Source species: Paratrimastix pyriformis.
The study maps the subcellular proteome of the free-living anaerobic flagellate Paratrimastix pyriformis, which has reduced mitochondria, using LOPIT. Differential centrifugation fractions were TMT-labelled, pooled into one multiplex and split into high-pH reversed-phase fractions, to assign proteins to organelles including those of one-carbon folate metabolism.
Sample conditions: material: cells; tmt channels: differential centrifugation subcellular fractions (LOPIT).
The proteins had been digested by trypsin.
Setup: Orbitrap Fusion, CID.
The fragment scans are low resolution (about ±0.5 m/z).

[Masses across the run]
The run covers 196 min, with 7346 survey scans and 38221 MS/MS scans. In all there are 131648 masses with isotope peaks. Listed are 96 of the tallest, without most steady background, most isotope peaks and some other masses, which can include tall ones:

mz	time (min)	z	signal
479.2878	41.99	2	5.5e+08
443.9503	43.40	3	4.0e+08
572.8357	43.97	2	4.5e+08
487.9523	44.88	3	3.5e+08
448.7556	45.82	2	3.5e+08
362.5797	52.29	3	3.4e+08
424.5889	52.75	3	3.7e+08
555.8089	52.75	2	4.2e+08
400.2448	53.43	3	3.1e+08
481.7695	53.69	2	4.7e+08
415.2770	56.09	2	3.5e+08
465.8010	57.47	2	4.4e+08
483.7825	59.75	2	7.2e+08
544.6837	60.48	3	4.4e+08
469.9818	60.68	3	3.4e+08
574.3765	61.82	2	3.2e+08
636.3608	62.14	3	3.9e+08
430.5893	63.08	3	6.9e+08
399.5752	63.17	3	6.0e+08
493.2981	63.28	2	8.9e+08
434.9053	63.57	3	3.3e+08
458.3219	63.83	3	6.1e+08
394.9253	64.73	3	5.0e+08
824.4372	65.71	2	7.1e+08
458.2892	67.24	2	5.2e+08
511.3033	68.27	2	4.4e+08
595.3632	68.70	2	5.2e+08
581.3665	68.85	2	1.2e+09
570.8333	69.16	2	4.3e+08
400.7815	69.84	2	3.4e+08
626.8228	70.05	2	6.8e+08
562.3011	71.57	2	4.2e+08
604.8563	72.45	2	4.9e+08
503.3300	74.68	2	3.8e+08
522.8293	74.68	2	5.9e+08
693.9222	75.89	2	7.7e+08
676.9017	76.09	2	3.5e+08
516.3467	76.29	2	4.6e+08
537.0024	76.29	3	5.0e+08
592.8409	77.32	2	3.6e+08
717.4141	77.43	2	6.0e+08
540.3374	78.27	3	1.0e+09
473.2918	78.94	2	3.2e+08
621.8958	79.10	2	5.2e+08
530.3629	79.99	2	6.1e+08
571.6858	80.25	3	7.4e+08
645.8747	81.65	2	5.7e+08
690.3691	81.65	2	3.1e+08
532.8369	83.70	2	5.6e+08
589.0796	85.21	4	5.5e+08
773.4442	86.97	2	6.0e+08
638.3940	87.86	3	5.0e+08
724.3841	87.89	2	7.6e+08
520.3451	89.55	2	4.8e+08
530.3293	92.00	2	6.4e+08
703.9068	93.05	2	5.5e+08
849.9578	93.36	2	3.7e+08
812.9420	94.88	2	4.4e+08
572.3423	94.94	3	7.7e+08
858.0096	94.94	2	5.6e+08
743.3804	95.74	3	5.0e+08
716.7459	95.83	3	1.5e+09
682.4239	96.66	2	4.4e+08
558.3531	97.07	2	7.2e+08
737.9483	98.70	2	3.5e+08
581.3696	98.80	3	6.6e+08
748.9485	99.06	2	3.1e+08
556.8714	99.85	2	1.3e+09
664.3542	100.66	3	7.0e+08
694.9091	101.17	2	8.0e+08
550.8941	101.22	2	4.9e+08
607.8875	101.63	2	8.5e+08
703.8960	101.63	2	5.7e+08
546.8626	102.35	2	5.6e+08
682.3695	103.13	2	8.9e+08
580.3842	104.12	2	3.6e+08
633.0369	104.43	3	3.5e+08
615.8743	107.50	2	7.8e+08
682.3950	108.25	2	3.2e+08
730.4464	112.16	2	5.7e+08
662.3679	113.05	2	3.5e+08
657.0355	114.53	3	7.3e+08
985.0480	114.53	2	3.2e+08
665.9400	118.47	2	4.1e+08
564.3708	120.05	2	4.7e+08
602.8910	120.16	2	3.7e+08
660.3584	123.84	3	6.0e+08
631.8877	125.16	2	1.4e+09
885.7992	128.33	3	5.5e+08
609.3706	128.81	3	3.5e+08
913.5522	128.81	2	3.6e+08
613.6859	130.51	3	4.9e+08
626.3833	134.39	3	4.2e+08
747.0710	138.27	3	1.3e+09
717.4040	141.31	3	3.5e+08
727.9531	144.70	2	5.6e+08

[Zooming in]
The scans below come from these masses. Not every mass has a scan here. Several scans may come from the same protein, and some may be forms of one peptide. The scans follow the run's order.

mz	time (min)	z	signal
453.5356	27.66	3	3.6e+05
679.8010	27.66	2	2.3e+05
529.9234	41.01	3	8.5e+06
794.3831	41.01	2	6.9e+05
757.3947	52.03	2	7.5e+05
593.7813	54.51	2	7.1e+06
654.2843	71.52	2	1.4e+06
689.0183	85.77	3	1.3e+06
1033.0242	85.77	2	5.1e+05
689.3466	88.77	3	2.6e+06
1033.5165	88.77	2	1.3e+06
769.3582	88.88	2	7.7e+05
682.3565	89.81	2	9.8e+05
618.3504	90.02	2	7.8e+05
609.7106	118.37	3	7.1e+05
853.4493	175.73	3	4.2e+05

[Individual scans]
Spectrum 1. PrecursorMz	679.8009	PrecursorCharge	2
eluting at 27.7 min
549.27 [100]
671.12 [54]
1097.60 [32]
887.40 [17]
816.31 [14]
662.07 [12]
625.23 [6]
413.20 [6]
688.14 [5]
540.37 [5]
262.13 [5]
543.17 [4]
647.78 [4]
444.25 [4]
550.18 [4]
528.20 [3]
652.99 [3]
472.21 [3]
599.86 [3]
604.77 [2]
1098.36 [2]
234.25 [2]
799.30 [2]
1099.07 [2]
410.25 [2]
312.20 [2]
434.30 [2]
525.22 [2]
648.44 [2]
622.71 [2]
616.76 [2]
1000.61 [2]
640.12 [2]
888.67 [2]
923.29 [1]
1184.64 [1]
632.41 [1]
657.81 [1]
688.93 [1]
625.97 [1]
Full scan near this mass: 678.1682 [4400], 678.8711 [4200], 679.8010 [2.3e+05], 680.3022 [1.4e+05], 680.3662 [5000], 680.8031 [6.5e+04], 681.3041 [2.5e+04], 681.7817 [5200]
Fragment matches: 234.25 = a(2) | 262.13 = b(2) | 413.20 = y(3) | 472.21 = b(4) | 528.20 = y(4) | 540.37 = y(9)-H2O²⁺ | 543.17 = b(5) | 549.27 = y(9)²⁺ | 599.86 = y(10)²⁺ | 671.12 = precursor-H2O²⁺ | 688.14 = y(5) | 799.30 = y(6)-NH3 | 816.31 = y(6) | 887.40 = y(7) | 1097.60 = y(9)
Top candidate: C[+57.0215]TPLAQC[+57.0215]DTHR
Match probability: 0.99
Source protein: CRE-TAG-53 protein (PAPYR_2922, A0ABQ8UND7)

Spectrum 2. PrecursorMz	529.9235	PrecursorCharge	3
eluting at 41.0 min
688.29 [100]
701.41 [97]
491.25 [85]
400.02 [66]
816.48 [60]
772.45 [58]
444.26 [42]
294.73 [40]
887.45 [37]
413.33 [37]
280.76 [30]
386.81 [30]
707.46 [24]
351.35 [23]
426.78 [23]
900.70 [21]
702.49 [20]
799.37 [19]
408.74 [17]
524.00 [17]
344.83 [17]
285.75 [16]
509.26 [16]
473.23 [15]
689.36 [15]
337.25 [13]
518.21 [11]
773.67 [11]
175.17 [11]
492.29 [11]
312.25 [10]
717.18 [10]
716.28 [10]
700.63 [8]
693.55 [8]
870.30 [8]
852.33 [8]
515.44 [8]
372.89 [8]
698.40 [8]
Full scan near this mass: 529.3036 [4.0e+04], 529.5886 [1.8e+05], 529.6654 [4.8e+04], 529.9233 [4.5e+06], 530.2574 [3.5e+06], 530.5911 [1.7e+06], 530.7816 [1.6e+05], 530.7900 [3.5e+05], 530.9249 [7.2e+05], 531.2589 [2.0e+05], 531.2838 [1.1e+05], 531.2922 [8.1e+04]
Relative to scan 1, this peptide measures about 229.16 Da heavier. Recurring here: that scan's y(3), y(5), y(6) and y(7). Shifted by that mass: scan 1's b(2) to 491.25, b(4) to 701.41, b(5) to 772.45.
Fragment matches: 175.17 = y(1) | 294.73 = b(3)²⁺ | 312.25 = y(2) | 344.83 = y(5)²⁺ | 351.35 = b(4)²⁺ | 386.81 = b(5)²⁺ | 408.74 = y(6)²⁺ | 413.33 = y(3) | 444.26 = y(7)²⁺ | 473.23 = b(2)-H2O | 491.25 = b(2) | 492.29 = b(2)+i | 524.00 = precursor-H2O³⁺ | 688.29 = y(5) | 689.36 = y(5)+i | 698.40 = b(10)-H2O²⁺ | 701.41 = b(4) | 702.49 = b(4)+i | 707.46 = b(10)²⁺ | 772.45 = b(5) | 799.37 = y(6)-NH3 | 816.48 = y(6) | 887.45 = y(7)
Top candidate: [+229.1629]-C[+57.0215]TPLAQC[+57.0215]DTHR
Match probability: 0.99
Source protein: CRE-TAG-53 protein (PAPYR_2922, A0ABQ8UND7)

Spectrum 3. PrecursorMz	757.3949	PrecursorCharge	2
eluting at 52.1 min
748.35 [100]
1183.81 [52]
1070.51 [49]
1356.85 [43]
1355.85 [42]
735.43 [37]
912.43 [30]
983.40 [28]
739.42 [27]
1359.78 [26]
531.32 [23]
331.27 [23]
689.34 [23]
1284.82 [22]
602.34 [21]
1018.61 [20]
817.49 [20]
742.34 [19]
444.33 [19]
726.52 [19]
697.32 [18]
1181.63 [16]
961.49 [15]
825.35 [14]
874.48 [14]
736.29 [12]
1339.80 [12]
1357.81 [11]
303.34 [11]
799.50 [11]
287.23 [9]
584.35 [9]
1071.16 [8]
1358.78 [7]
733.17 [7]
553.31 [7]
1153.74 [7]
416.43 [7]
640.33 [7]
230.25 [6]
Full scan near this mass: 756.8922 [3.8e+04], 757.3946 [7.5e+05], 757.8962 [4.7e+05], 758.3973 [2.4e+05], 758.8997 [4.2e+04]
Fragment matches: 303.34 = a(1) | 331.27 = b(1) | 416.43 = a(2) | 444.33 = b(2) | 531.32 = b(3) | 553.31 = y(5) | 584.35 = b(4)-H2O | 602.34 = b(4) | 640.33 = y(6) | 689.34 = b(5) | 697.32 = y(7) | 748.35 = precursor-H2O²⁺ | 799.50 = b(6)-H2O | 817.49 = b(6) | 825.35 = y(8) | 874.48 = b(7) | 912.43 = y(9) | 961.49 = b(8) | 983.40 = y(10) | 1018.61 = b(9) | 1070.51 = y(11) | 1153.74 = a(10) | 1181.63 = b(10) | 1183.81 = y(12) | 1339.80 = b(12)
Top candidate: [+229.1629]-TLSASQGSGYGTR
Match probability: 0.99
Source protein: CRE-TAG-53 protein (PAPYR_2922, A0ABQ8UND7)

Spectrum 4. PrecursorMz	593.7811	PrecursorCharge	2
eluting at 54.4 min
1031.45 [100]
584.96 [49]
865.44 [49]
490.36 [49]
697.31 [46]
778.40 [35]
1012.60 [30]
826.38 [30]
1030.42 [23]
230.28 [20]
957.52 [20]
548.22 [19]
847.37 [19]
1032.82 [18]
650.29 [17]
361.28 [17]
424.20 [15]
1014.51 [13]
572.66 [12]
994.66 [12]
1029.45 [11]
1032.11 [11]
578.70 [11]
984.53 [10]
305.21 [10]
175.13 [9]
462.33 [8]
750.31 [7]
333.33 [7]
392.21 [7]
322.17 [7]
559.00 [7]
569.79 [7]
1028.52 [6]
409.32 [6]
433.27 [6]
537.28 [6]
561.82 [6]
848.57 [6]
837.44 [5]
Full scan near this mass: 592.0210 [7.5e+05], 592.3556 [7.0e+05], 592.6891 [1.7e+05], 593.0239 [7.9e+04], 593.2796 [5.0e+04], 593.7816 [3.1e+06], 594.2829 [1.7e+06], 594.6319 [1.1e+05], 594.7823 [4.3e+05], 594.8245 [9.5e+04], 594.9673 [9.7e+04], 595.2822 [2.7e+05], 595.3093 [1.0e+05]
Fragment matches: 175.13 = y(1) | 305.21 = y(2)-NH3 | 322.17 = y(2) | 333.33 = a(1) | 361.28 = b(1) | 392.21 = y(3)-NH3 | 409.32 = y(3) | 462.33 = a(2) | 490.36 = b(2) | 537.28 = y(4) | 584.96 = precursor-H2O²⁺ | 650.29 = b(3) | 697.31 = y(5) | 750.31 = a(4) | 778.40 = b(4) | 826.38 = y(6) | 837.44 = a(5) | 847.37 = b(5)-H2O | 865.44 = b(5) | 984.53 = a(6) | 1012.60 = b(6)
Top candidate: [+229.1629]-MEC[+57.0215]QSFR
Match probability: 0.99
Source protein: Proteasome subunit alpha type (PAPYR_8417, A0ABQ8UFB7)

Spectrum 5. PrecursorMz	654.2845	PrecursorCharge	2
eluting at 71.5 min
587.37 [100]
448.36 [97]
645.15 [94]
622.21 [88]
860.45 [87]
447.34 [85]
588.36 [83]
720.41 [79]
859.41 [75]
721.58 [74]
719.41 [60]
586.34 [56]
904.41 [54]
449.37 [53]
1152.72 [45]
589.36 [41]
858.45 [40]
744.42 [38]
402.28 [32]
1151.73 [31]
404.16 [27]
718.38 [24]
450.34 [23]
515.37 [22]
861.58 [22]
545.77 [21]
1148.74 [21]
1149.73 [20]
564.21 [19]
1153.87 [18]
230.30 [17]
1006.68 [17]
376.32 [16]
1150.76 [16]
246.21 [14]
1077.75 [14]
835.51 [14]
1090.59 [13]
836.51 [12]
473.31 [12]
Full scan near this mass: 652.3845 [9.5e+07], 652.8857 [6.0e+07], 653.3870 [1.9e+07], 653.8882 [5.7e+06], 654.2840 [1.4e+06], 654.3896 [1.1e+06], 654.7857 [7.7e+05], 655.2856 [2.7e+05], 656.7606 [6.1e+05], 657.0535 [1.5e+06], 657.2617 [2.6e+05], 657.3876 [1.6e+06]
Fragment matches: 246.21 = y(2) | 402.28 = y(4) | 404.16 = b(3) | 515.37 = y(5) | 545.77 = y(9)²⁺ | 564.21 = b(4) | 645.15 = precursor-H2O²⁺ | 744.42 = y(7) | 904.41 = y(8) | 1090.59 = y(9)
Top candidate: C[+57.0215]GWC[+57.0215]NDLGVAR
Match probability: 0.99
Source protein: CRE-TAG-53 protein (PAPYR_2922, A0ABQ8UND7)

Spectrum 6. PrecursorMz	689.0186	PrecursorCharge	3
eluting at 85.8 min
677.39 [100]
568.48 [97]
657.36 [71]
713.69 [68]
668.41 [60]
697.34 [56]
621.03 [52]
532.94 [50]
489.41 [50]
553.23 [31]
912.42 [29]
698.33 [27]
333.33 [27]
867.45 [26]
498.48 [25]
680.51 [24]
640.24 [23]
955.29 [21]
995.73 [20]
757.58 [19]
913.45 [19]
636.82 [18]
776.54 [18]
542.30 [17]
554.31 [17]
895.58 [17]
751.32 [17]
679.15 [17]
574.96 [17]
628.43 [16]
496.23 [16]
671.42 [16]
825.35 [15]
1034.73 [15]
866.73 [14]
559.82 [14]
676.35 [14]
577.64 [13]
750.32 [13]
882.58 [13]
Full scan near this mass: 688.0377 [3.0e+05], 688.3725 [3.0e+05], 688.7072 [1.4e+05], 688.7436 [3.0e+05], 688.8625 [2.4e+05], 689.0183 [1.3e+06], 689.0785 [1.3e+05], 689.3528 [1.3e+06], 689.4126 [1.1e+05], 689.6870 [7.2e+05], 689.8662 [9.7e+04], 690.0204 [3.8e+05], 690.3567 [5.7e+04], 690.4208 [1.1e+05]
Against scan 3, this peptide measures about 551.26 Da heavier. The peaks in common include scan 3's y(5), y(6), y(7), y(8) and y(9). Moved by the same mass: scan 3's b(1) to 882.58 (b(6) here), b(2) to 995.73 (b(7) here).
Fragment matches: 333.33 = y(3) | 496.23 = y(4) | 553.23 = y(5) | 568.48 = b(9)-H2O²⁺ | 577.64 = b(9)²⁺ | 621.03 = b(10)²⁺ | 640.24 = y(6) | 697.34 = y(7) | 698.33 = y(7)+i | 713.69 = b(12)²⁺ | 776.54 = b(14)-H2O²⁺ | 825.35 = y(8) | 882.58 = b(6) | 895.58 = b(16)²⁺ | 912.42 = y(9) | 913.45 = y(9)+i | 995.73 = b(7)
Top candidate: [+229.1629]-TLSYSTLSASQGSGYGTR
Match probability: 0.99
Source protein: CRE-TAG-53 protein (PAPYR_2922, A0ABQ8UND7)

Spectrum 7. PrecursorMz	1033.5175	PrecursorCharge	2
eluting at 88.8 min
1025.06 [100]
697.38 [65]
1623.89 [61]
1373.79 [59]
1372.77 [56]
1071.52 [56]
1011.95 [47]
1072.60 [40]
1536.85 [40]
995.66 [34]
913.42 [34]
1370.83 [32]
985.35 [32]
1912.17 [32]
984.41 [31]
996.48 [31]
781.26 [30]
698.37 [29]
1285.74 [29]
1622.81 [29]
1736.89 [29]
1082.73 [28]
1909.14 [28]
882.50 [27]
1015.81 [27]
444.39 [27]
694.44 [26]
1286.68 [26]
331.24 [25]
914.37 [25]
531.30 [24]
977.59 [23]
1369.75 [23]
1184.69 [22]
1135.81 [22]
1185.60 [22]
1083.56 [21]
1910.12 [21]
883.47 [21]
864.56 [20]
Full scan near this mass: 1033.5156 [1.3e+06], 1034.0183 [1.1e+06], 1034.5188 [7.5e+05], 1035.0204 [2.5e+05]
Against scan 6, the neutral mass is about 0.99 Da heavier. The peaks in common include that scan's b(6), b(7) and y(7).
Fragment matches: 331.24 = b(1) | 444.39 = b(2) | 531.30 = b(3) | 694.44 = b(4) | 697.38 = y(7) | 698.37 = y(7)+i | 781.26 = b(5) | 864.56 = b(6)-H2O | 882.50 = b(6) | 913.42 = y(9) | 914.37 = y(9)+i | 977.59 = b(7)-H2O | 984.41 = y(10) | 995.66 = b(7) | 1071.52 = y(11) | 1072.60 = y(11)+i | 1082.73 = b(8) | 1083.56 = b(8)+i | 1135.81 = b(9)-H2O | 1184.69 = y(12) | 1285.74 = y(13) | 1286.68 = y(13)+i | 1369.75 = b(11) | 1372.77 = y(14) | 1373.79 = y(14)+i | 1622.81 = y(16)
Top candidate: [+229.1629]-TLSYSTLSASQ[+0.9840]GSGYGTR
Match probability: 0.98
Source protein: CRE-TAG-53 protein (PAPYR_2922, A0ABQ8UND7)

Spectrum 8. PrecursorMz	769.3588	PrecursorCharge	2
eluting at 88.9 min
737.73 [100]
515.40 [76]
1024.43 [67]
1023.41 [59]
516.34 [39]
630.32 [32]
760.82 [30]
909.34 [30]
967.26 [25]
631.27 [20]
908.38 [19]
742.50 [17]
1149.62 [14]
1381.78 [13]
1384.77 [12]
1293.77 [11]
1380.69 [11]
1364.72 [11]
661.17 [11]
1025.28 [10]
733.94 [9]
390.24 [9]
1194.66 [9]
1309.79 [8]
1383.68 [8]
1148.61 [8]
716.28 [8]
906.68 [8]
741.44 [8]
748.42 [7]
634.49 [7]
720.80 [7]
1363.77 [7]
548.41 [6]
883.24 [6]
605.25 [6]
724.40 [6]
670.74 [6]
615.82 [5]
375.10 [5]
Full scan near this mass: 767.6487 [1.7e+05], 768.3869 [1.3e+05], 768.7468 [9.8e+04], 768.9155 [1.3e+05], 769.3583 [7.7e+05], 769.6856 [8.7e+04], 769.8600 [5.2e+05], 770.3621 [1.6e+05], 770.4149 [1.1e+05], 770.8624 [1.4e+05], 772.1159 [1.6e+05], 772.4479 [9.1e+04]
Fragment matches: 390.24 = b(1) | 515.40 = y(5) | 605.25 = a(3) | 630.32 = y(6) | 760.82 = precursor-H2O²⁺ | 908.38 = b(5) | 1023.41 = b(6) | 1148.61 = y(10) | 1363.77 = b(10)
Top candidate: [+229.1629]-C[+57.0215]GWC[+57.0215]N[+0.9840]DLGVAR
Match probability: 0.55
Source protein: CRE-TAG-53 protein (PAPYR_2922, A0ABQ8UND7), if the peptide is right

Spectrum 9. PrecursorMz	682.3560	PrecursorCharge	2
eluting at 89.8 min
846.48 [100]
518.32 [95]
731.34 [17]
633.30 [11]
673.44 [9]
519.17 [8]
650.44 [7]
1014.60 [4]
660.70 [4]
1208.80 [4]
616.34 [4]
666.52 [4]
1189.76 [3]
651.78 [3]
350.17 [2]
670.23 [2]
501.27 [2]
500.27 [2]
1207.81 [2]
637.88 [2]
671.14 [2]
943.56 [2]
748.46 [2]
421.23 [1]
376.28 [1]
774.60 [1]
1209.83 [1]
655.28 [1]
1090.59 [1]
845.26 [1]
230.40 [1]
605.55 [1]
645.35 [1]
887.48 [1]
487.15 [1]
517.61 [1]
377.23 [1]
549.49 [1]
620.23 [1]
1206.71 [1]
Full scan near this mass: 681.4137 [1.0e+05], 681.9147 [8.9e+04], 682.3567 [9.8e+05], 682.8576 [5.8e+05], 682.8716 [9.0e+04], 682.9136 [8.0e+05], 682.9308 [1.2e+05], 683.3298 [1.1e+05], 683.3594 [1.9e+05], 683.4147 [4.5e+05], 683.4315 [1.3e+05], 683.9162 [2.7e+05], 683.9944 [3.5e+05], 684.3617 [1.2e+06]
Fragment matches: 421.23 = y(3) | 518.32 = y(4) | 519.17 = y(4)+i | 633.30 = y(5) | 673.44 = precursor-H2O²⁺ | 731.34 = b(5) | 846.48 = b(6) | 1189.76 = b(9)
Top candidate: [+229.1629]-SGLEDDPFVR
Match probability: 0.99
Source protein: Gamma-tubulin ring complex protein (PAPYR_12454, A0ABQ8U1U4)

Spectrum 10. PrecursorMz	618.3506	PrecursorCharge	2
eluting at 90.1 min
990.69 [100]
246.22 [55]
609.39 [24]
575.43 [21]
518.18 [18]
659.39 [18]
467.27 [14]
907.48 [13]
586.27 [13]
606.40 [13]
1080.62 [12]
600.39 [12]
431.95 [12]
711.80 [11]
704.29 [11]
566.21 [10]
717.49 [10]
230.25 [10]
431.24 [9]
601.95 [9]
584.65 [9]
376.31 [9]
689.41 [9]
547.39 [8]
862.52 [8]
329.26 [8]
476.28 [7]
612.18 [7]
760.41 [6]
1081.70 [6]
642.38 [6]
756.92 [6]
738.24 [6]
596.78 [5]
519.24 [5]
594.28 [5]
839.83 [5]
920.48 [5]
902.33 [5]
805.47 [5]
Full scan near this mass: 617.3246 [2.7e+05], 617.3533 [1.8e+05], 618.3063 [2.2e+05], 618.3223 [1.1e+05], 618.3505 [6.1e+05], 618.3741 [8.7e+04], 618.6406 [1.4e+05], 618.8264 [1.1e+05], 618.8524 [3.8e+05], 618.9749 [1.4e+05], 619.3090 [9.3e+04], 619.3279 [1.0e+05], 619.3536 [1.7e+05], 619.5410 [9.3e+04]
Fragment matches: 246.22 = y(2) | 329.26 = b(1) | 476.28 = b(2) | 547.39 = b(3) | 586.27 = b(4)-H2O | 609.39 = precursor-H2O²⁺ | 689.41 = y(7) | 717.49 = b(5) | 760.41 = y(8) | 907.48 = y(9) | 990.69 = b(8)
Top candidate: [+229.1629]-VFAGLSADAR
Match probability: 0.99
Source protein: Proteasome subunit alpha type (PAPYR_8417, A0ABQ8UFB7)

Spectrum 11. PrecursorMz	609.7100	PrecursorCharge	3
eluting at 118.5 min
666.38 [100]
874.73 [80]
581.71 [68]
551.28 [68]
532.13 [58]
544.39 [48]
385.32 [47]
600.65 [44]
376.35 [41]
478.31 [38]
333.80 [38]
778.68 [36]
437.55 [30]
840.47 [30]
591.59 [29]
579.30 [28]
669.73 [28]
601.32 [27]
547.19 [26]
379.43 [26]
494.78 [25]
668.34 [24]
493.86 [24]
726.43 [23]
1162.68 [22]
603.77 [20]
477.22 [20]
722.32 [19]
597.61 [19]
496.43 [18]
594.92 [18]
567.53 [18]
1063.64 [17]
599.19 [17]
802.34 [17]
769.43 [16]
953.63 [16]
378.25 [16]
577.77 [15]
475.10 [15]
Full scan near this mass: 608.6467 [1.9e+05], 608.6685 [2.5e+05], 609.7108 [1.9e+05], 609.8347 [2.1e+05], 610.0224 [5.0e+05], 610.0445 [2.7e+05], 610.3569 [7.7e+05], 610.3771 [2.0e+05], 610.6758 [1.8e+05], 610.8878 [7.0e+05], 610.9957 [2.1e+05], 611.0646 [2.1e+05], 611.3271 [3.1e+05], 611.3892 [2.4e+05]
Fragment matches: 385.32 = b(7)²⁺ | 477.22 = b(9)²⁺ | 494.78 = y(9)²⁺ | 551.28 = y(5)-H2O | 599.19 = b(5) | 603.77 = precursor-H2O³⁺ | 769.43 = b(7) | 778.68 = b(15)²⁺ | 840.47 = b(8) | 874.73 = y(8) | 953.63 = b(9)
Top candidate: [+229.1629]-GAALGLGALPAHLLAPR
Match probability: 0.45
Source protein: Tubulin-specific chaperone D (PAPYR_6254, A0ABQ8UIU1), if the peptide is right

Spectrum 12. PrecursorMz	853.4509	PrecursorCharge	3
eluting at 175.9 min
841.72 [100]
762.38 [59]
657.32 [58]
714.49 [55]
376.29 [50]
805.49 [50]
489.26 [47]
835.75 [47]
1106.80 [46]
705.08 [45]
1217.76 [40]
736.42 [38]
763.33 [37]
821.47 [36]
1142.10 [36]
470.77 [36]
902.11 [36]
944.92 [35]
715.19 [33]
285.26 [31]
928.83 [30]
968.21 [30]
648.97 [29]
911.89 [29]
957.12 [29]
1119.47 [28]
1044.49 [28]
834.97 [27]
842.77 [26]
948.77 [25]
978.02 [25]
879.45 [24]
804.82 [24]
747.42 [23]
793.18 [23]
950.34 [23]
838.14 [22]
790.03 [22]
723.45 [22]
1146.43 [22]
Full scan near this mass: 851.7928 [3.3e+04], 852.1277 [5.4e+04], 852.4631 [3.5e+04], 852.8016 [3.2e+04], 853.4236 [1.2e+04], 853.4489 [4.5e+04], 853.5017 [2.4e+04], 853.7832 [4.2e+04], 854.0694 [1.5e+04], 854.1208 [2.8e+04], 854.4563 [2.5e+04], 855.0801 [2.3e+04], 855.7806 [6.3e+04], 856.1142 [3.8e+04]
Fragment matches: 657.32 = y(11)²⁺ | 736.42 = y(6) | 804.82 = b(14)²⁺ | 835.75 = y(7) | 902.11 = y(16)²⁺ | 911.89 = b(16)²⁺ | 950.34 = y(8) | 1044.49 = y(19)²⁺ | 1106.80 = b(19)²⁺ | 1142.10 = b(20)²⁺
Top candidate: [+229.1629]-VAAVDALASSMSLYDVEFLATR
Match probability: 0.90
Source protein: SCY1 protein kinase (PAPYR_95, A0ABQ8UYN6)

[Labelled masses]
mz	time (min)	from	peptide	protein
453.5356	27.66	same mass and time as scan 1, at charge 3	C[+57.0215]TPLAQC[+57.0215]DTHR	CRE-TAG-53 protein (A0ABQ8UND7)
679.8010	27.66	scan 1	C[+57.0215]TPLAQC[+57.0215]DTHR	CRE-TAG-53 protein (A0ABQ8UND7)
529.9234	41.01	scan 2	[+229.1629]-C[+57.0215]TPLAQC[+57.0215]DTHR	CRE-TAG-53 protein (A0ABQ8UND7)
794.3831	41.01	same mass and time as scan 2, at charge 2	[+229.1629]-C[+57.0215]TPLAQC[+57.0215]DTHR	CRE-TAG-53 protein (A0ABQ8UND7)
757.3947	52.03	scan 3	[+229.1629]-TLSASQGSGYGTR	CRE-TAG-53 protein (A0ABQ8UND7)
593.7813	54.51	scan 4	[+229.1629]-MEC[+57.0215]QSFR	Proteasome subunit alpha type (A0ABQ8UFB7)
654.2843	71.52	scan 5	C[+57.0215]GWC[+57.0215]NDLGVAR	CRE-TAG-53 protein (A0ABQ8UND7)
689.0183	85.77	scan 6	[+229.1629]-TLSYSTLSASQGSGYGTR	CRE-TAG-53 protein (A0ABQ8UND7)
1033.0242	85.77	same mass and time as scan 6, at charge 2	[+229.1629]-TLSYSTLSASQGSGYGTR	CRE-TAG-53 protein (A0ABQ8UND7)
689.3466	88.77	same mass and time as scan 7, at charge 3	[+229.1629]-TLSYSTLSASQ[+0.9840]GSGYGTR	CRE-TAG-53 protein (A0ABQ8UND7)
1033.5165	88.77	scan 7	[+229.1629]-TLSYSTLSASQ[+0.9840]GSGYGTR	CRE-TAG-53 protein (A0ABQ8UND7)
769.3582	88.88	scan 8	[+229.1629]-C[+57.0215]GWC[+57.0215]N[+0.9840]DLGVAR (uncertain)	CRE-TAG-53 protein (A0ABQ8UND7), if the peptide is right
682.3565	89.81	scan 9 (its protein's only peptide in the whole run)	[+229.1629]-SGLEDDPFVR	Gamma-tubulin ring complex protein (A0ABQ8U1U4) (rests on one peptide)
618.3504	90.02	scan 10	[+229.1629]-VFAGLSADAR	Proteasome subunit alpha type (A0ABQ8UFB7)
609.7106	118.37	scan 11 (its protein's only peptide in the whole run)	[+229.1629]-GAALGLGALPAHLLAPR (only a guess)	Tubulin-specific chaperone D (A0ABQ8UIU1), if the peptide is right (rests on one peptide)
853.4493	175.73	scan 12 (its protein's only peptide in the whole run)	[+229.1629]-VAAVDALASSMSLYDVEFLATR	SCY1 protein kinase (A0ABQ8UYN6) (rests on one peptide)

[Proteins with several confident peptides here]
- Scans 1, 2, 3, 5, 6 and 7: 4 peptides of CRE-TAG-53 protein (PAPYR_2922, A0ABQ8UND7). These scans cover residues 549-559, 570-580 and 648-665 of its 665 residues. Scan 8 may belong here too.
- Scans 4 and 10: 2 peptides of Proteasome subunit alpha type (PAPYR_8417, A0ABQ8UFB7). These scans cover residues 73-82 and 90-96 of its 276 residues.